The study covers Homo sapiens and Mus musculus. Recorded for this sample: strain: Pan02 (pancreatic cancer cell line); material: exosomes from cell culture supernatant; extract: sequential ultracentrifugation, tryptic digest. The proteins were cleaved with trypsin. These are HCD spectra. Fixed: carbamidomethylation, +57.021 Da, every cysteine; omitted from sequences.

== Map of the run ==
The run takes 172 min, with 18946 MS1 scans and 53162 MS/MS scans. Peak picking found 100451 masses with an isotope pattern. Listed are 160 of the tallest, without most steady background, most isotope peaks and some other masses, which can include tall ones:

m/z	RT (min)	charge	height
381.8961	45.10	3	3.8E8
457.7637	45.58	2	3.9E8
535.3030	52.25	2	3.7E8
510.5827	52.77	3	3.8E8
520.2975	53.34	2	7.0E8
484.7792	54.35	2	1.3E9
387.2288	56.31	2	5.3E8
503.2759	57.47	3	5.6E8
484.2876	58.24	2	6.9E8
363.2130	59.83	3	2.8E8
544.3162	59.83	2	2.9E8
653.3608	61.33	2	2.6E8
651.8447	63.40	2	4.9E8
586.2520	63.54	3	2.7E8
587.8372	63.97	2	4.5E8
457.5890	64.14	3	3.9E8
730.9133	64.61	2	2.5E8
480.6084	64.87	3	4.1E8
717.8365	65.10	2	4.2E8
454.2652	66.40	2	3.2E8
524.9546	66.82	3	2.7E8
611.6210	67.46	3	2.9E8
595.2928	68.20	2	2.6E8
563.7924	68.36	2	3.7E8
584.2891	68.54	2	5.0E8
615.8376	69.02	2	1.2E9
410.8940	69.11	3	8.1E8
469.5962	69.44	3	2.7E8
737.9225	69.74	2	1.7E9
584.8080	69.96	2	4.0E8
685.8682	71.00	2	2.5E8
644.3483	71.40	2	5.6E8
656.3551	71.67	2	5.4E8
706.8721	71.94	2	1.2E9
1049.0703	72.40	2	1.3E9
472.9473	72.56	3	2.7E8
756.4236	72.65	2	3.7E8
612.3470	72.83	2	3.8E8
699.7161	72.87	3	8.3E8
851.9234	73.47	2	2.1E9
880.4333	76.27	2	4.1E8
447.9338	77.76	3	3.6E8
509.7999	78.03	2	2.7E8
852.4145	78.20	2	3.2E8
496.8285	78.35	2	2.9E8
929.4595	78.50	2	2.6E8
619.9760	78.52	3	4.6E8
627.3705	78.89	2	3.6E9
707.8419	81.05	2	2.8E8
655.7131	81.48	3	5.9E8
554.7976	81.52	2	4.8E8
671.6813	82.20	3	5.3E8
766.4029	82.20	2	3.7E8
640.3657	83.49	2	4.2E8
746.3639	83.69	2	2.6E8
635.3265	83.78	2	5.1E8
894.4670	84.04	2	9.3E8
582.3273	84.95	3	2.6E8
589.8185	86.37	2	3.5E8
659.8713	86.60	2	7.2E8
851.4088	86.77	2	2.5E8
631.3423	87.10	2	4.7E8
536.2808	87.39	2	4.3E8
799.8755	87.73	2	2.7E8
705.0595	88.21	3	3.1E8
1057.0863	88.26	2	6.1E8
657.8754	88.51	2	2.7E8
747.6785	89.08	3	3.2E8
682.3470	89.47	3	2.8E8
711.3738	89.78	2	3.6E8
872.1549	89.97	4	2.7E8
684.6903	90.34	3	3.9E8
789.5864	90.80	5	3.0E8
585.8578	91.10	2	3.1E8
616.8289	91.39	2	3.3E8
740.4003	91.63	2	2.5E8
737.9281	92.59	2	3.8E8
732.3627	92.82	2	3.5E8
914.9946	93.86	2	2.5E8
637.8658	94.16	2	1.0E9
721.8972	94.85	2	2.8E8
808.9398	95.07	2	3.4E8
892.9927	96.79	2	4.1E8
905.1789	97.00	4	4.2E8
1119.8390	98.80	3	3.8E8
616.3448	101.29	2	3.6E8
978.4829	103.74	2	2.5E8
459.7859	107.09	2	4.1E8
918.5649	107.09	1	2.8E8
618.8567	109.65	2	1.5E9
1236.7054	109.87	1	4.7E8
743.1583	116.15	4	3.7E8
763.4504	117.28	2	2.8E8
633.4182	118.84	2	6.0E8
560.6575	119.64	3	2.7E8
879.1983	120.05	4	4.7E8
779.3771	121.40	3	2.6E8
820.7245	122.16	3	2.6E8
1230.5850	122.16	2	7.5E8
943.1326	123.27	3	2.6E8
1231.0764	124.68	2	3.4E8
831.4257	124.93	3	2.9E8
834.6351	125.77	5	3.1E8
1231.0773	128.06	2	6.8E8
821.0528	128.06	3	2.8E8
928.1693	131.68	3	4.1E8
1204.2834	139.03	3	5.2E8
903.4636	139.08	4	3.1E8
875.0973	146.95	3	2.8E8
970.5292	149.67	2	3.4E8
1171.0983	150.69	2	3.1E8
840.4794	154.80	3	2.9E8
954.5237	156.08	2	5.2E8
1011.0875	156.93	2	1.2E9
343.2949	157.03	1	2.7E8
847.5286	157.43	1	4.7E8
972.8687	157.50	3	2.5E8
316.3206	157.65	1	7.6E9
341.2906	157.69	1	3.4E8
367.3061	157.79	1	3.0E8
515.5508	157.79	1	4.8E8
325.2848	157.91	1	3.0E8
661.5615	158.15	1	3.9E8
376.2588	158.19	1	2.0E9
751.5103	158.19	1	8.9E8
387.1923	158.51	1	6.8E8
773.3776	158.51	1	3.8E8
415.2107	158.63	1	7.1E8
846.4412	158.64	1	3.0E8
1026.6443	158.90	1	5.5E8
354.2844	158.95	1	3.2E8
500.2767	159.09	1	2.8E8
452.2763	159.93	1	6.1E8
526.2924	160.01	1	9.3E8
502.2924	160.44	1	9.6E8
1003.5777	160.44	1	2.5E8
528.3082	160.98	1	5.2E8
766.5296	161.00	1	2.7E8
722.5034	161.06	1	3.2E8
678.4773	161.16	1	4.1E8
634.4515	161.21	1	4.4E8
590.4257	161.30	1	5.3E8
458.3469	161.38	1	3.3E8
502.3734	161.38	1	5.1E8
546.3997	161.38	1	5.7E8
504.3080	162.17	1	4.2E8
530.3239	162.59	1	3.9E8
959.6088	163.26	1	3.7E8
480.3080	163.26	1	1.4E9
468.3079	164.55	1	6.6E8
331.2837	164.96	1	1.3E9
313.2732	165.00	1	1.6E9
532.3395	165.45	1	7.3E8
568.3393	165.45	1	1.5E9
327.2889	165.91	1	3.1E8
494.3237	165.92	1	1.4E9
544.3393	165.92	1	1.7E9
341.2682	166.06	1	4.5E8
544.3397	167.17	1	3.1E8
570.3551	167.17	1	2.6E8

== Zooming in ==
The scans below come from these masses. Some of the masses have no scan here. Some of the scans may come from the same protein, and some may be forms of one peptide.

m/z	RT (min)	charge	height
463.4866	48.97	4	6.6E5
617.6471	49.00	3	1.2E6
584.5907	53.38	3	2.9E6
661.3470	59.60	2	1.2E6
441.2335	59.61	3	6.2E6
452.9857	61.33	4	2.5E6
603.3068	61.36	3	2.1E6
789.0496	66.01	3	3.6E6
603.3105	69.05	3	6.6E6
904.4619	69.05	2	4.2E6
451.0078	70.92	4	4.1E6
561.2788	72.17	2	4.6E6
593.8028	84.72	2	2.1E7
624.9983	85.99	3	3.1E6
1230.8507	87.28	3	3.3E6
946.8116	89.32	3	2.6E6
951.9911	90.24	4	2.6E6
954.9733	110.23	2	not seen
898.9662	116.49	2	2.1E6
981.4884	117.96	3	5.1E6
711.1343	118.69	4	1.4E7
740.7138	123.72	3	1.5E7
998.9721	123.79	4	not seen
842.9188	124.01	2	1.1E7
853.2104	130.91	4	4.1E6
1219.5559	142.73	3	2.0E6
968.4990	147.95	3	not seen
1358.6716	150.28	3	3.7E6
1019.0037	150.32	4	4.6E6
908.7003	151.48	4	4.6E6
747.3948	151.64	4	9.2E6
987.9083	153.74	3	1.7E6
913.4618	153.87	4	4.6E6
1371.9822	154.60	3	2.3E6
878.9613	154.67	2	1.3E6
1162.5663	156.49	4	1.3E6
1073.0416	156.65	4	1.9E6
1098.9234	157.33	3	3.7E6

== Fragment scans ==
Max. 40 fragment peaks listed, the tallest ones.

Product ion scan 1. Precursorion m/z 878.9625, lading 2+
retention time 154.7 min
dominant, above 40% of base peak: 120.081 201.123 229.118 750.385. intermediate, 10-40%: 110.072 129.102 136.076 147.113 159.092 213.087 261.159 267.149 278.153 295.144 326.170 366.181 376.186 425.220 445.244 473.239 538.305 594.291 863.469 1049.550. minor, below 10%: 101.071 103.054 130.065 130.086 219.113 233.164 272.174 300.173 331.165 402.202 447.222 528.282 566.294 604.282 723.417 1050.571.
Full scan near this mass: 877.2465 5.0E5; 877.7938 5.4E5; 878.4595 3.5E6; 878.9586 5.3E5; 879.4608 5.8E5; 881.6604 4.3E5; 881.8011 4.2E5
Likeliest peptide: DLFFALWIPDLFMK isolated at M+1
Confidence: very strong, 99%
From: Ribonucleoside-diphosphate reductase large subunit (Rrm1, P07742)
Annotation: 147.113 (y1+); 278.153 (y2+); 425.220 (y3+); 538.305 (y4+); 750.385 (y6+); 863.469 (y7+); 1049.550 (y8+); 229.118 (b2+); 376.186 (b3+); 594.291 (b5+); 129.102 (y1-H2O+); 130.086 (y1-NH3+); 201.123 (a2+); 566.294 (a5+); 213.087 (int. PD); 219.113 (int. FA); 233.164 (int. LF-CO); 261.159 (int. LF); 267.149 (int. FF-CO); 272.174 (int. LW-CO); 295.144 (int. FF); 300.173 (int. LW); 326.170 (int. IPD); 366.181 (int. FFA); 473.239 (int. PDLF); 604.282 (int. PDLFM); 120.081 (immonium F); 159.092 (immonium W)

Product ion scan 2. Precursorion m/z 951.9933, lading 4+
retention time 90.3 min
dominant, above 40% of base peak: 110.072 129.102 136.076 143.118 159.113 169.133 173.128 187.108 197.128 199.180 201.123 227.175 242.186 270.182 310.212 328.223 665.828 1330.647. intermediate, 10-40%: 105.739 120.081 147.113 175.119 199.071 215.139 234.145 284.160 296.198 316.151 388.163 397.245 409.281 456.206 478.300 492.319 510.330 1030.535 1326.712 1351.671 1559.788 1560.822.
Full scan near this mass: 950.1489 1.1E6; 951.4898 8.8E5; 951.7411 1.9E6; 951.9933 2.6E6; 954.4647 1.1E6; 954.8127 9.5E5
Likeliest peptide: LLTVTVSVESAPVVENDIHNGTPVPQENIKEEESK isolated at M+3
Confidence: weak, 60%
From: Protein Niban 1 (Niban1, Q3UW53), if the peptide is right
Annotation: 147.113 (y1+); 234.145 (y2+); 1330.647 (y11+); 665.828 (y11++); 1351.671 (y24++); 227.175 (b2+); 328.223 (b3+); 129.102 (y1-H2O+); 310.212 (b3-H2O+); 409.281 (b4-H2O+); 510.330 (b5-H2O+); 199.180 (a2+); 296.198 (int. PVV); 316.151 (int. SVE); 110.072 (immonium H)

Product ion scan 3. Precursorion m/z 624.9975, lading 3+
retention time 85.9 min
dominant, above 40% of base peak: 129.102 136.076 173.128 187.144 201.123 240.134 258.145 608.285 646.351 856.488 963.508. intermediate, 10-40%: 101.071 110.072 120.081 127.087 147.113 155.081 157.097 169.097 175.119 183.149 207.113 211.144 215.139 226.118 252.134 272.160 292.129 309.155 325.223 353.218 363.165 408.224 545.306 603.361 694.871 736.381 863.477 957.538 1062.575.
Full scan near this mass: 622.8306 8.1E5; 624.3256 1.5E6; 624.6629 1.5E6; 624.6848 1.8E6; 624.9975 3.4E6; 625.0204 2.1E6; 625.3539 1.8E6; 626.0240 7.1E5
Likeliest peptide: GRIYLPYLQN(+0.98)WSHPK
Confidence: very weak, 25%
Runners-up: VTEQGDVSVPTLEQLEK isolated at M+1 [very weak, 10%]; GRIYLPYLQ(+0.98)NWSHPK [very weak, 5%]
From: Ubiquitin-conjugating enzyme E2 variant 3 (Uevld, Q3U1V6), if the peptide is right
Annotation (top candidate): 147.113 (y1+); 603.361 (b5+); 863.477 (b7+); 129.102 (y1-H2O+); 226.118 (y4-NH3++); 101.071 (immonium Q); 110.072 (immonium H); 136.076 (immonium Y)

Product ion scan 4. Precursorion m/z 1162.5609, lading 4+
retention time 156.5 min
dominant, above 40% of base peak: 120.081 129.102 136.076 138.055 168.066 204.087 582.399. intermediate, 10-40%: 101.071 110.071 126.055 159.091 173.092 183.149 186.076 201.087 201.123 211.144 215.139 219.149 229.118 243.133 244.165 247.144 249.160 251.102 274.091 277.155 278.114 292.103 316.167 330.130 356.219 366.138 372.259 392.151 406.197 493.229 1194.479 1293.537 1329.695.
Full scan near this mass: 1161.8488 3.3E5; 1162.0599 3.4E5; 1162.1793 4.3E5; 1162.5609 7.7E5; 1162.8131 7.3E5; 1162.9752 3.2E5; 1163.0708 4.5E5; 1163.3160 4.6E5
Likeliest peptide: AEEVDEDSVYGVFVSYIEIYNN(+0.98)YIYDLLEEVQFDPIKPK isolated at M+1
Confidence: very weak, 25%
Runners-up: AEEVDEDSVYGVFVSYIEIYN(+0.98)NYIYDLLEEVQFDPIKPK isolated at M+1 [very weak, 25%]; AEEVDEDSVYGVFVSYIEIYNNYIYDLLEEVQFDPIKPK isolated at M+2 [very weak, 10%]
Deamidation and a 13C precursor both add about 1 Da.
From: Kinesin-like protein KIF23 (Kif23, E9Q5G3), if the peptide is right
Annotation (top candidate): 244.165 (y2+); 372.259 (y3+); 582.399 (y5+); 1329.695 (y11+); 201.087 (b2+); 330.130 (b3+); 1194.479 (b11+); 1293.537 (b12+); 129.102 (y1-H2O+); 173.092 (a2+); 356.219 (int. IEI); 406.197 (int. YIE); 493.229 (int. SYIE); 101.071 (immonium Q); 120.081 (immonium F); 136.076 (immonium Y)

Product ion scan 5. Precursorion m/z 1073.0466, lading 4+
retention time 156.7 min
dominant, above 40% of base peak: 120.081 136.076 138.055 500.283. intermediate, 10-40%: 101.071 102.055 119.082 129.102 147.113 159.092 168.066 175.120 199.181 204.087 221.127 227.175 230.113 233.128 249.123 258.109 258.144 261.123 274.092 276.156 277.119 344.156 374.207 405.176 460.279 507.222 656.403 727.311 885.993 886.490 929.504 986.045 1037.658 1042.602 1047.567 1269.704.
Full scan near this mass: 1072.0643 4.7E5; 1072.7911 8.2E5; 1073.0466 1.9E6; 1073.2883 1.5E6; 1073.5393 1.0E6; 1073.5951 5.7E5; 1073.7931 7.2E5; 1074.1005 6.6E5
Likeliest peptide: TQNYMQELMENAVFTFEQLLSPYLQGEASRIPVAIEK isolated at M+1
Confidence: strong, 85%
From: Protein Niban 1 (Niban1, Q3UW53)
Annotation: 147.113 (y1+); 276.156 (y2+); 460.279 (y4+); 656.403 (y6+); 1269.704 (y12+); 885.993 (y16++); 929.504 (y17++); 986.045 (y18++); 1042.602 (y19++); 230.113 (b2+); 344.156 (b3+); 507.222 (b4+); 129.102 (y1-H2O+); 258.144 (y2-H2O+); 199.181 (int. LL-CO); 221.127 (int. FT-CO); 227.175 (int. LL); 233.128 (int. PY-CO); 249.123 (int. FT); 258.109 (int. QE); 261.123 (int. PY); 277.119 (int. FE); 374.207 (int. PYL); 405.176 (int. FEQ); 101.071 (immonium Q); 102.055 (immonium E); 120.081 (immonium F); 136.076 (immonium Y); 886.490 (y16++ 13C)

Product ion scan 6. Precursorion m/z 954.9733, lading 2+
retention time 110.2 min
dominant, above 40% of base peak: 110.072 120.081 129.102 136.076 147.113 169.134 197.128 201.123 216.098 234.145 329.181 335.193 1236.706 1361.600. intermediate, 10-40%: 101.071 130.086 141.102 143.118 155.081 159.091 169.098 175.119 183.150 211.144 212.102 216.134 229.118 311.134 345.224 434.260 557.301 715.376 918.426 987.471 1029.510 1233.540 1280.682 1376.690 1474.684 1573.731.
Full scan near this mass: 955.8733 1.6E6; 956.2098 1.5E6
Likeliest peptide: DLEGTIRSDMDQIVTSK isolated at M+1
Confidence: very strong, 99%
From: Protein Niban 1 (Niban1, Q3UW53)
Annotation: 147.113 (y1+); 234.145 (y2+); 335.193 (y3+); 434.260 (y4+); 229.118 (b2+); 987.471 (b9+); 1233.540 (b11+); 1361.600 (b12+); 1474.684 (b13+); 129.102 (y1-H2O+); 130.086 (y1-NH3+); 216.134 (y2-H2O+); 201.123 (a2+); 101.071 (immonium Q)

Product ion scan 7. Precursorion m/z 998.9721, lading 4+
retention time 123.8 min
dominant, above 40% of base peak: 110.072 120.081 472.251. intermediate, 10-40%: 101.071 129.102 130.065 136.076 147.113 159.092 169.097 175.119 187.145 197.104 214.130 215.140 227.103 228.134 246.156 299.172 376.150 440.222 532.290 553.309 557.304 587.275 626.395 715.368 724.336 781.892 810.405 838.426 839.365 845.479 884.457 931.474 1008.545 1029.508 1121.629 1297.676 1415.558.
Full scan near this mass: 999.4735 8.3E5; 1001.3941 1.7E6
Likeliest peptide: GRPEIPSFWLNHQGIQIVCETLTECWDHDPEAR isolated at M+2
Confidence: moderate, 75%
Runners-up: GRPEIPSFWLNHQGIQ(+0.98)IVCETLTECWDHDPEAR isolated at M+1 [very weak, 10%]
Deamidation and a 13C precursor both add about 1 Da.
From: TGF-beta receptor type-2 (Tgfbr2, Q62312)
Annotation (top candidate): 175.119 (y1+); 246.156 (y2+); 472.251 (y4+); 587.275 (y5+); 724.336 (y6+); 839.365 (y7+); 1415.558 (y11+); 214.130 (b2+); 440.222 (b4+); 553.309 (b5+); 884.457 (b8+); 1297.676 (b11+); 781.892 (b13++); 810.405 (b14++); 197.104 (b2-NH3+); 187.145 (int. TL-CO); 215.140 (int. TL); 227.103 (int. PE); 228.134 (int. LN); 299.172 (int. QGI); 101.071 (immonium Q); 110.072 (immonium H); 120.081 (immonium F); 159.092 (immonium W)

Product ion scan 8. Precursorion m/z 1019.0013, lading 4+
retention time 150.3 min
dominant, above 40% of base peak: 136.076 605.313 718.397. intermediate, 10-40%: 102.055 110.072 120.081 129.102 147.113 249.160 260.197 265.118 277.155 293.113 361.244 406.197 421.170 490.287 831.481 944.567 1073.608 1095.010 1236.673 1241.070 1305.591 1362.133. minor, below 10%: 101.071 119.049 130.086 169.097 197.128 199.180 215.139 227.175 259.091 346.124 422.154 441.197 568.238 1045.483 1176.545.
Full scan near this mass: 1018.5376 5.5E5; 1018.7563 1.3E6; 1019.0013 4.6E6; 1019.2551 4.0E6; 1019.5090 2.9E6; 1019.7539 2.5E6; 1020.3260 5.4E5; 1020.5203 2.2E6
Likeliest peptide: YEQFIFADHTNMIHVENVYEEILYEILLDETLK isolated at M+1
Confidence: very strong, 99%
From: Protein Niban 1 (Niban1, Q3UW53)
Annotation: 147.113 (y1+); 260.197 (y2+); 361.244 (y3+); 490.287 (y4+); 605.313 (y5+); 718.397 (y6+); 831.481 (y7+); 944.567 (y8+); 1073.608 (y9+); 1236.673 (y10+); 293.113 (b2+); 421.170 (b3+); 568.238 (b4+); 1045.483 (b17++); 1095.010 (b18++); 1176.545 (b19++); 1241.070 (b20++); 1305.591 (b21++); 1362.133 (b22++); 129.102 (y1-H2O+); 130.086 (y1-NH3+); 265.118 (a2+); 197.128 (int. TL-H2O); 199.180 (int. IL-CO); 215.139 (int. TL); 227.175 (int. IL); 249.160 (int. LY-CO); 259.091 (int. EE); 277.155 (int. LY); 346.124 (int. DET); 406.197 (int. LYE); 422.154 (int. YEE); 101.071 (immonium Q); 102.055 (immonium E); 110.072 (immonium H); 120.081 (immonium F); 136.076 (immonium Y)

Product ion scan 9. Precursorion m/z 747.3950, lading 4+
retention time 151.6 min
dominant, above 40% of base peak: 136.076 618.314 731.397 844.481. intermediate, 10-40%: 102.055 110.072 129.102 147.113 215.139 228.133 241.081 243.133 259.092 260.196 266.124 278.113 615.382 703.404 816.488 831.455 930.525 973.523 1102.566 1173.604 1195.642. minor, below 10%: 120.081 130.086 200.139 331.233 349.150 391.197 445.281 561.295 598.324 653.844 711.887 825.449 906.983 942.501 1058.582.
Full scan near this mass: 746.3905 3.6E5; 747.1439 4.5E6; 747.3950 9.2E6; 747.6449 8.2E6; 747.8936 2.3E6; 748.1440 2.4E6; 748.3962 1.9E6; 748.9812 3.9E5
Likeliest peptide: RAWFGLLEEAYNLVQHQVSEGLNALK isolated at M+1
Confidence: very strong, 99%
From: Protein Niban 1 (Niban1, Q3UW53)
Annotation: 147.113 (y1+); 260.196 (y2+); 331.233 (y3+); 615.382 (y6+); 831.455 (y8+); 930.525 (y9+); 1058.582 (y10+); 1195.642 (y11+); 598.324 (y11++); 711.887 (y13++); 825.449 (y15++); 906.983 (y16++); 942.501 (y17++); 561.295 (b4+); 618.314 (b5+); 731.397 (b6+); 844.481 (b7+); 973.523 (b8+); 1102.566 (b9+); 1173.604 (b10+); 129.102 (y1-H2O+); 130.086 (y1-NH3+); 653.844 (y12-NH3++); 703.404 (a6+); 816.488 (a7+); 200.139 (int. NL-CO); 215.139 (int. LE-CO); 228.133 (int. NL); 241.081 (int. EE-H2O); 243.133 (int. LE); 259.092 (int. EE); 266.124 (int. QH); 278.113 (int. YN); 349.150 (int. AYN); 391.197 (int. YNL); 102.055 (immonium E); 110.072 (immonium H); 120.081 (immonium F); 136.076 (immonium Y)

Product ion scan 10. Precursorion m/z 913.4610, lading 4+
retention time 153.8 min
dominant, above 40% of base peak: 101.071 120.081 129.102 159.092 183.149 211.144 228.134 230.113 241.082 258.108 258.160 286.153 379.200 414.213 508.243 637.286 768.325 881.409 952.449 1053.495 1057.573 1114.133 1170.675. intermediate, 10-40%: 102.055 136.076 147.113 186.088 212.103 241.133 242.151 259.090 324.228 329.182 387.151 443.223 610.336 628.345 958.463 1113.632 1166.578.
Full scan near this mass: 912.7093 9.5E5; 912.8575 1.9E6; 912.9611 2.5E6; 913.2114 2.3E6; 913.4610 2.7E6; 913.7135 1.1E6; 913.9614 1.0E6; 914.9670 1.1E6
Likeliest peptide: WVQTLSEQVQEELLSSQVTQELRALMDETMK isolated at M+1
Confidence: weak, 55%
From: Apolipoprotein E (APOE, P02649, Homo sapiens), if the peptide is right
Annotation: 147.113 (y1+); 379.200 (y3+); 508.243 (y4+); 286.153 (b2+); 414.213 (b3+); 628.345 (b5+); 129.102 (y1-H2O+); 610.336 (b5-H2O+); 258.160 (a2+); 329.182 (int. VQT); 387.151 (int. QEE); 101.071 (immonium Q); 102.055 (immonium E); 159.092 (immonium W)

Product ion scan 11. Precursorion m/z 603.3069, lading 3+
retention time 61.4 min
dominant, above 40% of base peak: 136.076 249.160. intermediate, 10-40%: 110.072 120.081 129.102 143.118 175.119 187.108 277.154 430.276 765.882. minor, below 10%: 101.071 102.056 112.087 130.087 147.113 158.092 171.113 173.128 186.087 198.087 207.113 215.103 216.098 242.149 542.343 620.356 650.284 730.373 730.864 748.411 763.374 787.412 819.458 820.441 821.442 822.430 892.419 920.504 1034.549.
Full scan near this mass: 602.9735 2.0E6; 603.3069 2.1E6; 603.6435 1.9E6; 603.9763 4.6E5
Likeliest peptide: YLANMNYVHRDLAAR isolated at M+1
Confidence: strong, 90%
From: Ephrin type-A receptor 2 (Epha2, Q03145)
Annotation: 175.119 (y1+); 430.276 (y4+); 765.882 (y13++); 822.430 (y14++); 277.154 (b2+); 158.092 (y1-NH3+); 821.442 (y7-NH3+); 920.504 (y8-NH3+); 249.160 (a2+); 186.087 (int. AN); 110.072 (immonium H); 112.087 (immonium R-NH3); 136.076 (immonium Y)

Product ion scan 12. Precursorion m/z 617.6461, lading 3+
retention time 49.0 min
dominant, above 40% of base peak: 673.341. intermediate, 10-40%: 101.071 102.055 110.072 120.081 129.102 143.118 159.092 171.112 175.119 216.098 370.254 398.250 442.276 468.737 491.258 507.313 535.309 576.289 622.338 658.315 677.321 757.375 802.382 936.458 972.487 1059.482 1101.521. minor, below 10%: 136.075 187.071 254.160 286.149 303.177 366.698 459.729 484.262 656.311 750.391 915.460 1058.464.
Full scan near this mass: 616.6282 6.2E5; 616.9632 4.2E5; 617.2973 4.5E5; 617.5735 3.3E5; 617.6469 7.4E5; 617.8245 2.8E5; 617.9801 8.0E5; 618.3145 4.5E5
Likeliest peptide: RQLHSQEGIEPSWQR
Confidence: very strong, 99%
From: Ubiquitin domain-containing protein 1 (Ubtd1, Q91WB7)
Annotation: 175.119 (y1+); 303.177 (y2+); 576.289 (y4+); 673.341 (y5+); 802.382 (y6+); 915.460 (y7+); 972.487 (y8+); 1101.521 (y9+); 398.250 (b3+); 535.309 (b4+); 622.338 (b5+); 750.391 (b6+); 936.458 (b8+); 468.737 (b8++); 286.149 (y2-NH3+); 656.311 (y5-NH3+); 366.698 (b6-H2O++); 459.729 (b8-H2O++); 370.254 (a3+); 507.313 (a4+); 143.118 (int. GI-CO); 171.112 (int. GI); 187.071 (int. EG); 216.098 (int. SQ); 101.071 (immonium Q); 102.055 (immonium E); 110.072 (immonium H); 159.092 (immonium W)

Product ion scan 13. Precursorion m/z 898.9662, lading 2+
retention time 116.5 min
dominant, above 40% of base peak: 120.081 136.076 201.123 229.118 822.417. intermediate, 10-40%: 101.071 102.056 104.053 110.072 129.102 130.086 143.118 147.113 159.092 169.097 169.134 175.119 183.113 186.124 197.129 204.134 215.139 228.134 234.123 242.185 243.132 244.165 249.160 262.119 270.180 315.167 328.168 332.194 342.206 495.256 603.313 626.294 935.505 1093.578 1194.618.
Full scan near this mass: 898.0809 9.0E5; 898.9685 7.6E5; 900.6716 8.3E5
Likeliest peptide: DLLNFTGTIPVMYQGK
Confidence: very strong, 99%
From: Ubiquitin-conjugating enzyme E2 variant 3 (Uevld, Q3U1V6)
Annotation: 147.113 (y1+); 204.134 (y2+); 332.194 (y3+); 495.256 (y4+); 626.294 (y5+); 822.417 (y7+); 935.505 (y8+); 1093.578 (y10+); 1194.618 (y11+); 229.118 (b2+); 342.206 (b3+); 603.313 (b5+); 129.102 (y1-H2O+); 130.086 (y1-NH3+); 186.124 (y2-H2O+); 315.167 (y3-NH3+); 201.123 (a2+); 169.134 (int. PV-CO); 197.129 (int. PV); 215.139 (int. TI); 228.134 (int. LN); 234.123 (int. NF-CO); 262.119 (int. NF); 328.168 (int. PVM); 101.071 (immonium Q); 104.053 (immonium M); 120.081 (immonium F); 136.076 (immonium Y)

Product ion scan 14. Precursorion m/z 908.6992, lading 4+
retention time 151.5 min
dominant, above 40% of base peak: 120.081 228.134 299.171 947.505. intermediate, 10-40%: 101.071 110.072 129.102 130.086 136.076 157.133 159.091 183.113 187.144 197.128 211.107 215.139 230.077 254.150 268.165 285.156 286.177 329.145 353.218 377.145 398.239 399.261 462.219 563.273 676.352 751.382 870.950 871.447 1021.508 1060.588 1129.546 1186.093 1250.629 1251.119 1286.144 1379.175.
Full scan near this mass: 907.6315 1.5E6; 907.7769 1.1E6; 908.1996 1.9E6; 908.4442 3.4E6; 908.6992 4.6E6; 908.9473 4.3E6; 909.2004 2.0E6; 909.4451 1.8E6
Likeliest peptide: LNAVVNDFWAEISESVDKIEVLYEDEGFRSR isolated at M+2
Confidence: strong, 85%
Runners-up: LNAVVN(+0.98)DFWAEISESVDKIEVLYEDEGFRSR isolated at M+1 [very weak, 5%]
Deamidation and a 13C precursor both add about 1 Da.
From: 26S proteasome non-ATPase regulatory subunit 1 (Psmd1, Q3TXS7)
Annotation (top candidate): 751.382 (y6+); 870.950 (y14++); 1021.508 (y17++); 1129.546 (y19++); 1186.093 (y20++); 1250.629 (y21++); 1286.144 (y22++); 1379.175 (y23++); 228.134 (b2+); 299.171 (b3+); 398.239 (b4+); 211.107 (b2-NH3+); 230.077 (int. ND); 285.156 (int. NAV); 329.145 (int. VND); 377.145 (int. NDF); 120.081 (immonium F); 136.076 (immonium Y); 159.091 (immonium W); 871.447 (y14++ 13C)

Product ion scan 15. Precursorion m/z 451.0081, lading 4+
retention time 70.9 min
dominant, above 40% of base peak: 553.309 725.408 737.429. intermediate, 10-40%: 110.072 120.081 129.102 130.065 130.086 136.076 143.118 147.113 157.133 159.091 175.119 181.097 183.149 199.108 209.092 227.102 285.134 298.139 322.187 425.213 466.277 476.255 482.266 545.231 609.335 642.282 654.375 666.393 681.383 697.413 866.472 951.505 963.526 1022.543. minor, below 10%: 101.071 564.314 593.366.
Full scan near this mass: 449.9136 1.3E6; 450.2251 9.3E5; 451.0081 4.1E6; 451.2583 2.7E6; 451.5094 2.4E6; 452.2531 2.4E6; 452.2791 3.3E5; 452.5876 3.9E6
Likeliest peptide: IPIRWTAPEAISYRK
Confidence: very strong, 99%
From: Ephrin type-A receptor 2 (Epha2, Q03145)
Annotation: 147.113 (y1+); 466.277 (y3+); 553.309 (y4+); 666.393 (y5+); 737.429 (y6+); 866.472 (y7+); 963.526 (y8+); 482.266 (y8++); 129.102 (y1-H2O+); 130.086 (y1-NH3+); 183.149 (a2+); 298.139 (int. APE); 654.375 (int. PIRWT); 725.408 (int. PIRWTA); 136.076 (immonium Y); 159.091 (immonium W)

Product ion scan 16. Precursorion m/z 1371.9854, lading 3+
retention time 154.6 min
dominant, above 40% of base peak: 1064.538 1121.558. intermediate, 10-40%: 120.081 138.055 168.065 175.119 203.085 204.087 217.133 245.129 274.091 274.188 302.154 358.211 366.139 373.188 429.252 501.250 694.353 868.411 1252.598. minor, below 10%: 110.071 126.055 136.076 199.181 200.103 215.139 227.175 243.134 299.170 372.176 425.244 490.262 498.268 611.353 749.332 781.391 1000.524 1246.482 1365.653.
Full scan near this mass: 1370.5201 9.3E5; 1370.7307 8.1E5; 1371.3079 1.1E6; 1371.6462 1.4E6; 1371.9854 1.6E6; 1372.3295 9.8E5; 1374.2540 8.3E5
Likeliest peptide: AMVAQPAEQCCGESVQPFLASILEELMGPVSSGFSEVR isolated at M+3
Confidence: strong, 90%
From: Protein Niban 1 (Niban1, Q3UW53)
Annotation: 175.119 (y1+); 274.188 (y2+); 490.262 (y4+); 694.353 (y6+); 781.391 (y7+); 868.411 (y8+); 1064.538 (y10+); 1121.558 (y11+); 1252.598 (y12+); 203.085 (b2+); 302.154 (b3+); 373.188 (b4+); 501.250 (b5+); 199.181 (int. IL-CO); 200.103 (int. AQ); 215.139 (int. LE-CO); 217.133 (int. PF-CO); 227.175 (int. IL); 243.134 (int. LE); 245.129 (int. PF); 299.170 (int. VAQ); 358.211 (int. PFL); 372.176 (int. LEE); 429.252 (int. PFLA); 120.081 (immonium F)

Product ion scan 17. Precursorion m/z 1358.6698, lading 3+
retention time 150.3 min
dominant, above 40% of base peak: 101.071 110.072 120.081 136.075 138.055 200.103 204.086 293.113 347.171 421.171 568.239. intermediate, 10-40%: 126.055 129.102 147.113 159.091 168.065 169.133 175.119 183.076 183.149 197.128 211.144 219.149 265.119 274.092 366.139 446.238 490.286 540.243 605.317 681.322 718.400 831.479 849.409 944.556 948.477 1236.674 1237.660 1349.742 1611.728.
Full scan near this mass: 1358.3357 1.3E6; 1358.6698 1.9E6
Likeliest peptide: YEQFIFADHTNMIHVENVYEEILYEILLDETLK isolated at M+2
Confidence: moderate, 70%
Runners-up: YEQFIFADHTNMIHVEN(+0.98)VYEEILYEILLDETLK isolated at M+1 [very weak, 10%]; YEQFIFADHTN(+0.98)MIHVENVYEEILYEILLDETLK isolated at M+1 [very weak, 5%]
Deamidation and a 13C precursor both add about 1 Da.
From: Protein Niban 1 (Niban1, Q3UW53)
Annotation (top candidate): 147.113 (y1+); 490.286 (y4+); 605.317 (y5+); 718.400 (y6+); 831.479 (y7+); 944.556 (y8+); 1236.674 (y10+); 1349.742 (y11+); 293.113 (b2+); 421.171 (b3+); 568.239 (b4+); 681.322 (b5+); 129.102 (y1-H2O+); 265.119 (a2+); 540.243 (a4+); 101.071 (immonium Q); 110.072 (immonium H); 120.081 (immonium F); 136.075 (immonium Y)

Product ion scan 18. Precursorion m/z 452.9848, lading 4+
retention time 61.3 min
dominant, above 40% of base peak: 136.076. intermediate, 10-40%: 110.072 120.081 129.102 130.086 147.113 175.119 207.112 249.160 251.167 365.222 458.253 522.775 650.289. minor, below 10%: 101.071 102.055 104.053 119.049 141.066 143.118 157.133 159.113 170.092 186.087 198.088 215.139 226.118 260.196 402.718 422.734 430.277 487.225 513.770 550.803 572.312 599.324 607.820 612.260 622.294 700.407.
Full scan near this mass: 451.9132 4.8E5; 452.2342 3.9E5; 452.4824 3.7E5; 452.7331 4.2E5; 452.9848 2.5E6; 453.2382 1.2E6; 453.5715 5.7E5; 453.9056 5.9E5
Likeliest peptide: YLANMNYVHRDLAAR isolated at M+2
Confidence: moderate, 65%
From: Ephrin type-A receptor 2 (Epha2, Q03145), if the peptide is right
Annotation: 175.119 (y1+); 430.277 (y4+); 550.803 (y9++); 607.820 (y10++); 249.160 (a2+); 104.053 (immonium M); 110.072 (immonium H); 136.076 (immonium Y)

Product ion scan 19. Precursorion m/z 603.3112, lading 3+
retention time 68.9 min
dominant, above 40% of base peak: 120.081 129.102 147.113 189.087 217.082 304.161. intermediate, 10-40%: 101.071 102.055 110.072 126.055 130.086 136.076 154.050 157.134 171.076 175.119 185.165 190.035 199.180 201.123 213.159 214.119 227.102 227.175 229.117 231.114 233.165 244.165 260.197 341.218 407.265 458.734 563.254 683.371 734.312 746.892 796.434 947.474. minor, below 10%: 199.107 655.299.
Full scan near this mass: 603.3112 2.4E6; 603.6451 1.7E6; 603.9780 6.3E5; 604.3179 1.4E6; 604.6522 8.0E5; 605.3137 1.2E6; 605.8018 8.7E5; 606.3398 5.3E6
Likeliest peptide: SEVEQQRDLTSQFLK
Confidence: strong, 90%
From: Protein Niban 1 (Niban1, Q3UW53)
Annotation: 147.113 (y1+); 260.197 (y2+); 407.265 (y3+); 746.892 (y12++); 217.082 (b2+); 129.102 (y1-H2O+); 130.086 (y1-NH3+); 189.087 (a2+); 201.123 (int. EV-CO); 229.117 (int. EV); 101.071 (immonium Q); 102.055 (immonium E); 120.081 (immonium F)

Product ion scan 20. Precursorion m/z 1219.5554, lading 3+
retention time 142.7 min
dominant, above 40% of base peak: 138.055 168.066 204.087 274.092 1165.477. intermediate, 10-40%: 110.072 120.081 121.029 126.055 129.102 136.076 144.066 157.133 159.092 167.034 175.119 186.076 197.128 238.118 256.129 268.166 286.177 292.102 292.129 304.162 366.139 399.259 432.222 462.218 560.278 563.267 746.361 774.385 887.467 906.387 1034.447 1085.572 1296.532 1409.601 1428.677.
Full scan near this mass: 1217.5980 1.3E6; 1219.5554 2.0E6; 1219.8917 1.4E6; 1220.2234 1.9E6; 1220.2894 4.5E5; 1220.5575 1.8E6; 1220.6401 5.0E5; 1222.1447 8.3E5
Likeliest peptide: AINDGFRLPTPMDCPSAIYQLMMQCWQQER
Confidence: strong, 90%
From: Ephrin type-A receptor 2 (Epha2, Q03145)
Annotation: 175.119 (y1+); 304.162 (y2+); 432.222 (y3+); 560.278 (y4+); 746.361 (y5+); 906.387 (y6+); 1034.447 (y7+); 1165.477 (y8+); 1296.532 (y9+); 1409.601 (y10+); 774.385 (b7+); 887.467 (b8+); 1085.572 (b10+); 1428.677 (b13+); 157.133 (a2+); 238.118 (int. PSA-H2O); 256.129 (int. PSA); 120.081 (immonium F); 136.076 (immonium Y); 159.092 (immonium W)

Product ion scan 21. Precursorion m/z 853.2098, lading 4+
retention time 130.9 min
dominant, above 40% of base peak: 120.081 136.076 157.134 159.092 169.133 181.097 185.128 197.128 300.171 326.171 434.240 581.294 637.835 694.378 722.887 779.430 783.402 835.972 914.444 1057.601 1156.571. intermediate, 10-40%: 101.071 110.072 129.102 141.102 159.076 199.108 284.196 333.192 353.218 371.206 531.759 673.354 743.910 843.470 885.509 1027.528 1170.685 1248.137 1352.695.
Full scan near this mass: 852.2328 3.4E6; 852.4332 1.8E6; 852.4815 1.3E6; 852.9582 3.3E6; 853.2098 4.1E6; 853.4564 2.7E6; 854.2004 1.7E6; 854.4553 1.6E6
Likeliest peptide: ALVPALGHYSQHAVLLVASQPVEIMSYVTWK isolated at M+2
Confidence: strong, 95%
From: Ubiquitin-conjugating enzyme E2 variant 3 (Uevld, Q3U1V6)
Annotation: 333.192 (y2+); 434.240 (y3+); 783.402 (y6+); 914.444 (y7+); 1027.528 (y8+); 1156.571 (y9+); 1352.695 (y11+); 185.128 (b2+); 284.196 (b3+); 637.835 (b12++); 673.354 (b13++); 722.887 (b14++); 779.430 (b15++); 835.972 (b16++); 885.509 (b17++); 129.102 (y1-H2O+); 157.134 (a2+); 159.076 (int. AS); 169.133 (int. VP-CO); 197.128 (int. VP); 326.171 (int. PVE); 101.071 (immonium Q); 110.072 (immonium H); 136.076 (immonium Y); 159.092 (immonium W)

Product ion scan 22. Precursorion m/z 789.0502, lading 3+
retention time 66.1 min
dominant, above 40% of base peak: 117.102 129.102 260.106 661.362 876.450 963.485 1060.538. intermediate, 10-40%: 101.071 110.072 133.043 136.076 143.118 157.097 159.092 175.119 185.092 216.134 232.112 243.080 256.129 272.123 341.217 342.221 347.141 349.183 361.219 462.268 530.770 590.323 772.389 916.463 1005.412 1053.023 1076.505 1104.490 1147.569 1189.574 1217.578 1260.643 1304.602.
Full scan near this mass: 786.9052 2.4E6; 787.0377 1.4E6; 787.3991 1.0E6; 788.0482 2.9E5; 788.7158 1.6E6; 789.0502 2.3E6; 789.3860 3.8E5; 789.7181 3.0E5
Likeliest peptide: VCSWSGRDGVLSPSSQAQLSSR isolated at M+1
Confidence: very strong, 99%
From: Ubiquitin-conjugating enzyme E2 variant 3 (Uevld, Q3U1V6)
Annotation: 175.119 (y1+); 349.183 (y3+); 462.268 (y4+); 590.323 (y5+); 661.362 (y6+); 876.450 (y8+); 963.485 (y9+); 1060.538 (y10+); 530.770 (y10++); 1147.569 (y11+); 1260.643 (y12+); 916.463 (y18++); 1053.023 (y20++); 260.106 (b2+); 347.141 (b3+); 1005.412 (b9+); 1104.490 (b10+); 1217.578 (b11+); 1304.602 (b12+); 772.389 (y7-NH3+); 232.112 (a2+); 1189.574 (a11+); 129.102 (int. GV-CO); 157.097 (int. GV); 185.092 (int. SP); 272.123 (int. DGV); 101.071 (immonium Q); 133.043 (immonium C(cam)); 159.092 (immonium W)

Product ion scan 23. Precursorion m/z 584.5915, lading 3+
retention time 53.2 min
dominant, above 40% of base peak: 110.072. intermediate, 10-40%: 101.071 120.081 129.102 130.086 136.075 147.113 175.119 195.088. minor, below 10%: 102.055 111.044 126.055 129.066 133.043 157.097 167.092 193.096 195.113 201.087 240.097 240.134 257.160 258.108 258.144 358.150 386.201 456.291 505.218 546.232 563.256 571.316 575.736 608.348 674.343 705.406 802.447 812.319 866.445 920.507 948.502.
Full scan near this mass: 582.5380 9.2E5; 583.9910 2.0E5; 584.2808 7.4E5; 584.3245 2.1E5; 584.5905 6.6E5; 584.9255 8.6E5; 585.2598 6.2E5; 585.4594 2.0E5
Likeliest peptide: HGYFCFHEAAEQQK
Confidence: strong, 90%
From: Protein Niban 1 (Niban1, Q3UW53)
Annotation: 147.113 (y1+); 674.343 (y6+); 195.088 (b2+); 358.150 (b3+); 505.218 (b4+); 812.319 (b6+); 129.102 (y1-H2O+); 130.086 (y1-NH3+); 257.160 (y2-H2O+); 258.144 (y2-NH3+); 386.201 (y3-NH3+); 167.092 (a2+); 201.087 (int. EA); 240.097 (int. EQ-H2O); 258.108 (int. EQ); 101.071 (immonium Q); 102.055 (immonium E); 110.072 (immonium H); 120.081 (immonium F); 133.043 (immonium C(cam)); 136.075 (immonium Y)

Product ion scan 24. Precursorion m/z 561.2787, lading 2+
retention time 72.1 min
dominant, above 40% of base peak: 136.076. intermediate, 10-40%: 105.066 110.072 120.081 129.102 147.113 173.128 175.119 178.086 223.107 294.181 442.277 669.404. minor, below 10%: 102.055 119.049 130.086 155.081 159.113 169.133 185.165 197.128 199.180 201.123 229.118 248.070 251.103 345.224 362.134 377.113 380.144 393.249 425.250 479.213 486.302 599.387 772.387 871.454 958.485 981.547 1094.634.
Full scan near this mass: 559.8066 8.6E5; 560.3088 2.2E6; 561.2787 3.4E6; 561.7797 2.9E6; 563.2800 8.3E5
Likeliest peptide: YSVDTYVFK
Confidence: very strong, 99%
From: Ubiquitin-conjugating enzyme E2 variant 3 (Uevld, Q3U1V6)
Annotation: 147.113 (y1+); 294.181 (y2+); 393.249 (y3+); 772.387 (y6+); 871.454 (y7+); 958.485 (y8+); 251.103 (b2+); 129.102 (y1-H2O+); 130.086 (y1-NH3+); 223.107 (a2+); 362.134 (int. DTY-H2O); 380.144 (int. DTY); 479.213 (int. VDTY); 120.081 (immonium F); 136.076 (immonium Y)

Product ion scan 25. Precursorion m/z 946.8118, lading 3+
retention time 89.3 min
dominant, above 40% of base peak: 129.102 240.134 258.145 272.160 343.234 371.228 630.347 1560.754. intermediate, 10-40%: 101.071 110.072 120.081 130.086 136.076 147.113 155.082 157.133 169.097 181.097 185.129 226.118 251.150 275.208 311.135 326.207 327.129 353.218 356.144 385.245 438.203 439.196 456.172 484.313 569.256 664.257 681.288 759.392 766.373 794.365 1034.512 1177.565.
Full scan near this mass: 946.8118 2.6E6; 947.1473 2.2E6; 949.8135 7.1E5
Likeliest peptide: VSAILPGAPDNELPSNEVFQEPEEKK isolated at M+1
Confidence: strong, 90%
From: Protein Niban 1 (Niban1, Q3UW53)
Annotation: 147.113 (y1+); 275.208 (y2+); 630.347 (y5+); 759.392 (y6+); 1034.512 (y8+); 1560.754 (y13+); 1177.565 (y21++); 258.145 (b3+); 371.228 (b4+); 484.313 (b5+); 129.102 (y1-H2O+); 130.086 (y1-NH3+); 169.097 (b2-H2O+); 240.134 (b3-H2O+); 353.218 (b4-H2O+); 343.234 (a4+); 155.082 (int. PG); 157.133 (int. AI-CO); 185.129 (int. AI); 226.118 (int. PGA); 272.160 (int. SAI); 327.129 (int. PDN); 356.144 (int. EPE); 385.245 (int. SAIL); 456.172 (int. PDNE); 569.256 (int. PDNEL); 101.071 (immonium Q); 120.081 (immonium F)

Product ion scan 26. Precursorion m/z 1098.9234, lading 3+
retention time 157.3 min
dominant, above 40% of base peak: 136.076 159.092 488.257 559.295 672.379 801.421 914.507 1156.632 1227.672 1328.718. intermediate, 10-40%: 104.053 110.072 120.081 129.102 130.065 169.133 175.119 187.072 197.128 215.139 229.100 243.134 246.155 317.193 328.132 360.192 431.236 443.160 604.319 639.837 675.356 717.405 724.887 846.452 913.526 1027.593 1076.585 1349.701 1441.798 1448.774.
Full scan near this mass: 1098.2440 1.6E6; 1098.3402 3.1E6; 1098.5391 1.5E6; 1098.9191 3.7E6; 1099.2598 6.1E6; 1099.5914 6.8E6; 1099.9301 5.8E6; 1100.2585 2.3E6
Likeliest peptide: YRIGVGAPVYMAAVLEYLTAEILELAGNAAR
Confidence: very strong, 99%
From: Core histone macro-H2A.1 (Macroh2a1, Q9QZQ8)
Annotation: 175.119 (y1+); 246.155 (y2+); 317.193 (y3+); 431.236 (y4+); 488.257 (y5+); 559.295 (y6+); 672.379 (y7+); 801.421 (y8+); 914.507 (y9+); 1027.593 (y10+); 1156.632 (y11+); 1227.672 (y12+); 1328.718 (y13+); 1441.798 (y14+); 717.405 (b7+); 913.526 (b9+); 1076.585 (b10+); 604.319 (b11++); 639.837 (b12++); 1349.701 (b13+); 675.356 (b13++); 1448.774 (b14+); 724.887 (b14++); 169.133 (int. PV-CO); 197.128 (int. PV); 215.139 (int. LT); 243.134 (int. LE); 360.192 (int. PVY); 104.053 (immonium M); 136.076 (immonium Y)

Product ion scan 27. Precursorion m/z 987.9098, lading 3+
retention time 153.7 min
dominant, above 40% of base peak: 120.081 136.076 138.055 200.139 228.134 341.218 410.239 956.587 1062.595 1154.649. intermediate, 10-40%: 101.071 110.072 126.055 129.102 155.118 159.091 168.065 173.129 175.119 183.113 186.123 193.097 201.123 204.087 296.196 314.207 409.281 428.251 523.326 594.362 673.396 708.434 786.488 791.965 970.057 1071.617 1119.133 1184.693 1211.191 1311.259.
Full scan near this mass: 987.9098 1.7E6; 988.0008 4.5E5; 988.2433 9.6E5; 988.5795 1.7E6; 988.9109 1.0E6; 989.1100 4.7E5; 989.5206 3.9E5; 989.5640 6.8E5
Likeliest peptide: NLLSLLALGQGALDRLELDGLLNTLVAR
Confidence: very strong, 99%
From: Zinc transporter ZIP4 (Slc39a4, Q78IQ7)
Annotation: 175.119 (y1+); 673.396 (y6+); 786.488 (y7+); 956.587 (y9+); 1071.617 (y10+); 1184.693 (y11+); 791.965 (y14++); 970.057 (y18++); 1062.595 (y20++); 1119.133 (y21++); 1154.649 (y22++); 1211.191 (y23++); 1311.259 (y25++); 228.134 (b2+); 341.218 (b3+); 428.251 (b4+); 410.239 (b4-H2O+); 523.326 (b5-H2O+); 708.434 (b7-NH3+); 200.139 (a2+); 173.129 (int. LS-CO); 183.113 (int. LS-H2O); 201.123 (int. LS); 296.196 (int. LLS-H2O); 314.207 (int. LLS); 101.071 (immonium Q)

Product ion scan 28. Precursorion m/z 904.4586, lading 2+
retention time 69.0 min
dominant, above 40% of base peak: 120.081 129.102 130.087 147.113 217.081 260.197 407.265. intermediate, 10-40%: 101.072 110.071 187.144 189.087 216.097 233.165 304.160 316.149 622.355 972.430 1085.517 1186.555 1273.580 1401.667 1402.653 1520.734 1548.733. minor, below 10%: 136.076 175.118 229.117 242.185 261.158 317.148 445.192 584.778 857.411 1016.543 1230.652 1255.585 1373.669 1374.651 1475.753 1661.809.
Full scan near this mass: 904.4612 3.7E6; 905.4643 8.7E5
Same neutral mass as scan 19, in a different charge state and at about the same time. Shared peaks include that scan's b2+, y1+, y2+ and y3+.
Likeliest peptide: SEVEQQRDLTSQFLK
Confidence: very strong, 99%
From: Protein Niban 1 (Niban1, Q3UW53)
Annotation: 147.113 (y1+); 260.197 (y2+); 407.265 (y3+); 622.355 (y5+); 217.081 (b2+); 316.149 (b3+); 445.192 (b4+); 857.411 (b7+); 972.430 (b8+); 1085.517 (b9+); 1401.667 (b12+); 1548.733 (b13+); 1661.809 (b14+); 129.102 (y1-H2O+); 130.087 (y1-NH3+); 242.185 (y2-H2O+); 1475.753 (y12-NH3+); 584.778 (b10-H2O++); 1255.585 (b11-H2O+); 189.087 (a2+); 1373.669 (a12+); 1520.734 (a13+); 216.097 (int. SQ); 229.117 (int. EV); 233.165 (int. FL-CO); 261.158 (int. FL); 317.148 (int. TSQ); 101.072 (immonium Q); 120.081 (immonium F)

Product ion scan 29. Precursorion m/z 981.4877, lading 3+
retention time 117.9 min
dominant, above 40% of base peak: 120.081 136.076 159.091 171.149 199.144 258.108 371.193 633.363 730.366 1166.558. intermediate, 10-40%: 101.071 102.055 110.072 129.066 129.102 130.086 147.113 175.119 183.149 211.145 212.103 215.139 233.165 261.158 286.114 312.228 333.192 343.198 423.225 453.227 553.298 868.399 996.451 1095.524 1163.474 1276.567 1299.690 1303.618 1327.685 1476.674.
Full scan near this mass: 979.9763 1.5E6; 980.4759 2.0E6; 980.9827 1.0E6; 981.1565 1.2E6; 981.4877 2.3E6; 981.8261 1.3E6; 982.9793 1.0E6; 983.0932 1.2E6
Likeliest peptide: VVIFTANSLGGSESYLHAVQSNVDMFR isolated at M+1
Confidence: strong, 85%
From: Ubiquitin-conjugating enzyme E2 variant 3 (Uevld, Q3U1V6)
Annotation: 175.119 (y1+); 453.227 (y3+); 868.399 (y7+); 996.451 (y8+); 1095.524 (y9+); 1166.558 (y10+); 1303.618 (y11+); 199.144 (b2+); 312.228 (b3+); 171.149 (a2+); 233.165 (int. IF-CO); 261.158 (int. IF); 101.071 (immonium Q); 102.055 (immonium E); 110.072 (immonium H); 120.081 (immonium F); 136.076 (immonium Y)

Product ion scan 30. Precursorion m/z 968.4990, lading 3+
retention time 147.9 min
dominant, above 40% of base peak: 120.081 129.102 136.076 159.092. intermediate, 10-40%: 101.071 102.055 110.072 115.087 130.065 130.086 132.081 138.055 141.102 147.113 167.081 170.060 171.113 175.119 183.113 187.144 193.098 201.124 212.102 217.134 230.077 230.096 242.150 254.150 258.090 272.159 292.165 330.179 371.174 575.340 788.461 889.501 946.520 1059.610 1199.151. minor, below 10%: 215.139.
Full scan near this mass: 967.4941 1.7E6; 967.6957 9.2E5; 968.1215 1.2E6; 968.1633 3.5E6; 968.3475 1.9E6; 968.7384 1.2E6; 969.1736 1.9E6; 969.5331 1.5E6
Likeliest peptide: GYYGLDNEVFLSLPCILGTGGVSEVIK isolated at M+3
Confidence: weak, 60%
From: Ubiquitin-conjugating enzyme E2 variant 3 (Uevld, Q3U1V6), if the peptide is right
Annotation: 147.113 (y1+); 575.340 (y5+); 788.461 (y8+); 889.501 (y9+); 946.520 (y10+); 1059.610 (y11+); 129.102 (y1-H2O+); 130.086 (y1-NH3+); 193.098 (a2+); 254.150 (int. LGT-H2O); 272.159 (int. LGT); 371.174 (int. LPC); 102.055 (immonium E); 120.081 (immonium F); 136.076 (immonium Y)

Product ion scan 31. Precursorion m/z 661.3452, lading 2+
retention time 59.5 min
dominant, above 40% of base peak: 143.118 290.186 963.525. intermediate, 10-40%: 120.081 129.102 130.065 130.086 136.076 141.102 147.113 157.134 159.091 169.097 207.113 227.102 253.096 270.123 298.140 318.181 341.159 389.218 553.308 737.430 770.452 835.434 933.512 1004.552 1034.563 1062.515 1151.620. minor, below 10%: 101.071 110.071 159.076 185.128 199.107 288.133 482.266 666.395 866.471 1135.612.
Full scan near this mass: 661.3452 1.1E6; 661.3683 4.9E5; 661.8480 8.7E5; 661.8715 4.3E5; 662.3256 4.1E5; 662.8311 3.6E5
Against scan 15, the neutral mass is about 479.33 Da lighter. The peaks in common include scan 15's y1+, y4+, y5+, y6+, y7+, y8+ and y8++.
Likeliest peptide: WTAPEAISYRK
Confidence: very strong, 99%
From: Ephrin type-A receptor 2 (Epha2, Q03145)
Annotation: 147.113 (y1+); 553.308 (y4+); 666.395 (y5+); 737.430 (y6+); 866.471 (y7+); 963.525 (y8+); 482.266 (y8++); 1034.563 (y9+); 1135.612 (y10+); 288.133 (b2+); 129.102 (y1-H2O+); 130.086 (y1-NH3+); 270.123 (b2-H2O+); 341.159 (b3-H2O+); 298.140 (int. APE); 136.076 (immonium Y); 159.091 (immonium W)

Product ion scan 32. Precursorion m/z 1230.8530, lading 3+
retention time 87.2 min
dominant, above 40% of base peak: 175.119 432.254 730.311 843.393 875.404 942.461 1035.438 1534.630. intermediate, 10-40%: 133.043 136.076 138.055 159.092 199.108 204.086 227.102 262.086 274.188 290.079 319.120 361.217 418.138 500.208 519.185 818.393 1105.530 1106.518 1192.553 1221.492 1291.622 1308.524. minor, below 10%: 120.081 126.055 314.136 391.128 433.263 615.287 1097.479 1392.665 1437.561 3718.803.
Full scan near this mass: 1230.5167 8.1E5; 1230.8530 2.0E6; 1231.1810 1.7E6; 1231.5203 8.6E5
Likeliest peptide: DTGGRQDIVYSVTCEQCWPESGECGPCEASVR isolated at M+1
Confidence: very strong, 98%
From: Ephrin type-A receptor 2 (Epha2, Q03145)
Annotation: 175.119 (y1+); 274.188 (y2+); 361.217 (y3+); 432.254 (y4+); 818.393 (y7+); 875.404 (y8+); 1035.438 (y9+); 1221.492 (y11+); 1308.524 (y12+); 1437.561 (y13+); 1534.630 (y14+); 615.287 (b6+); 730.311 (b7+); 843.393 (b8+); 942.461 (b9+); 1105.530 (b10+); 1192.553 (b11+); 1291.622 (b12+); 1392.665 (b13+); 199.108 (int. PE-CO); 227.102 (int. PE); 262.086 (int. TC); 290.079 (int. CE); 314.136 (int. PES); 391.128 (int. TCE); 418.138 (int. CEQ); 519.185 (int. TCEQ); 133.043 (immonium C(cam)); 136.076 (immonium Y); 159.092 (immonium W)

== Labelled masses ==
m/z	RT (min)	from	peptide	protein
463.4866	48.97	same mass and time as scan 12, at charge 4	RQLHSQEGIEPSWQR	Ubtd1
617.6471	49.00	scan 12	RQLHSQEGIEPSWQR	Ubtd1
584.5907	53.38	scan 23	HGYFCFHEAAEQQK	Niban1
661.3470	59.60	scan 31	WTAPEAISYRK	Epha2
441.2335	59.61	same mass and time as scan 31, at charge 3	WTAPEAISYRK	Epha2
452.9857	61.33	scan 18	YLANMNYVHRDLAAR isolated at M+2 (uncertain)	Epha2, if the peptide is right
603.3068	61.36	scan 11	YLANMNYVHRDLAAR isolated at M+1	Epha2
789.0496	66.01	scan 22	VCSWSGRDGVLSPSSQAQLSSR isolated at M+1	Uevld
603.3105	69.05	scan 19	SEVEQQRDLTSQFLK	Niban1
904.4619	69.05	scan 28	SEVEQQRDLTSQFLK	Niban1
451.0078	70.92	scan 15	IPIRWTAPEAISYRK	Epha2
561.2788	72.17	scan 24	YSVDTYVFK	Uevld
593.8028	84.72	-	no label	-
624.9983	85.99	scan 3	GRIYLPYLQN(+0.98)WSHPK (only a guess)	Uevld, if the peptide is right
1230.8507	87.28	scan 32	DTGGRQDIVYSVTCEQCWPESGECGPCEASVR isolated at M+1	Epha2
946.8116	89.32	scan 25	VSAILPGAPDNELPSNEVFQEPEEKK isolated at M+1	Niban1
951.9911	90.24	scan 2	LLTVTVSVESAPVVENDIHNGTPVPQENIKEEESK isolated at M+3 (uncertain)	Niban1, if the peptide is right
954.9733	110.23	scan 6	DLEGTIRSDMDQIVTSK isolated at M+1	Niban1
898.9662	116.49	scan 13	DLLNFTGTIPVMYQGK	Uevld
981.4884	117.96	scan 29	VVIFTANSLGGSESYLHAVQSNVDMFR isolated at M+1	Uevld
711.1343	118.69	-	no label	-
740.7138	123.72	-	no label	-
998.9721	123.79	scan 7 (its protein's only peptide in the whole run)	GRPEIPSFWLNHQGIQIVCETLTECWDHDPEAR isolated at M+2 (uncertain)	Tgfbr2 (rests on one peptide)
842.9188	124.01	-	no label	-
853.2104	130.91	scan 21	ALVPALGHYSQHAVLLVASQPVEIMSYVTWK isolated at M+2	Uevld
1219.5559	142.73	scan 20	AINDGFRLPTPMDCPSAIYQLMMQCWQQER	Epha2
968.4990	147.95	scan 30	GYYGLDNEVFLSLPCILGTGGVSEVIK isolated at M+3 (uncertain)	Uevld, if the peptide is right
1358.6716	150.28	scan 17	YEQFIFADHTNMIHVENVYEEILYEILLDETLK isolated at M+2 (uncertain)	Niban1
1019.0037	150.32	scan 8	YEQFIFADHTNMIHVENVYEEILYEILLDETLK isolated at M+1	Niban1
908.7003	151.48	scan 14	LNAVVNDFWAEISESVDKIEVLYEDEGFRSR isolated at M+2	Psmd1
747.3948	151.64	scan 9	RAWFGLLEEAYNLVQHQVSEGLNALK isolated at M+1	Niban1
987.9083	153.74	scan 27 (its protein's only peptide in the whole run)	NLLSLLALGQGALDRLELDGLLNTLVAR	Slc39a4 (rests on one peptide)
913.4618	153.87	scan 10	WVQTLSEQVQEELLSSQVTQELRALMDETMK isolated at M+1 (uncertain)	APOE, if the peptide is right
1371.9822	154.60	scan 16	AMVAQPAEQCCGESVQPFLASILEELMGPVSSGFSEVR isolated at M+3	Niban1
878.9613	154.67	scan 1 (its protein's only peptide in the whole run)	DLFFALWIPDLFMK isolated at M+1	Rrm1 (rests on one peptide)
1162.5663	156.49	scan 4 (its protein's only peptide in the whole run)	AEEVDEDSVYGVFVSYIEIYNN(+0.98)YIYDLLEEVQFDPIKPK isolated at M+1 (only a guess)	Kif23, if the peptide is right (rests on one peptide)
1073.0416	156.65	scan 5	TQNYMQELMENAVFTFEQLLSPYLQGEASRIPVAIEK isolated at M+1	Niban1
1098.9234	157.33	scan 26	YRIGVGAPVYMAAVLEYLTAEILELAGNAAR	Macroh2a1

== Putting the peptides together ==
- Scans 5, 6, 8, 9, 16, 17, 19, 23, 25 and 28: 8 peptides of Protein Niban 1 (Niban1, Q3UW53). These scans cover residues 46-60, 172-185, 269-294, 303-319, 328-365, 438-474, 522-554 and 600-625 of its 926 residues. Scan 2 may belong here too.
- Scans 11, 15, 20, 31 and 32: 5 peptides of Ephrin type-A receptor 2 (Epha2, Q03145). These scans cover residues 354-385, 730-744, 780-794 and 830-859 of its 977 residues. Scan 18 may belong here too.
- Scans 13, 21, 22, 24 and 29: 5 peptides of Ubiquitin-conjugating enzyme E2 variant 3 (Uevld, Q3U1V6). These scans cover residues 37-45, 51-66, 248-305 and 354-375 of its 471 residues. Scans 3 and 30 may belong here too.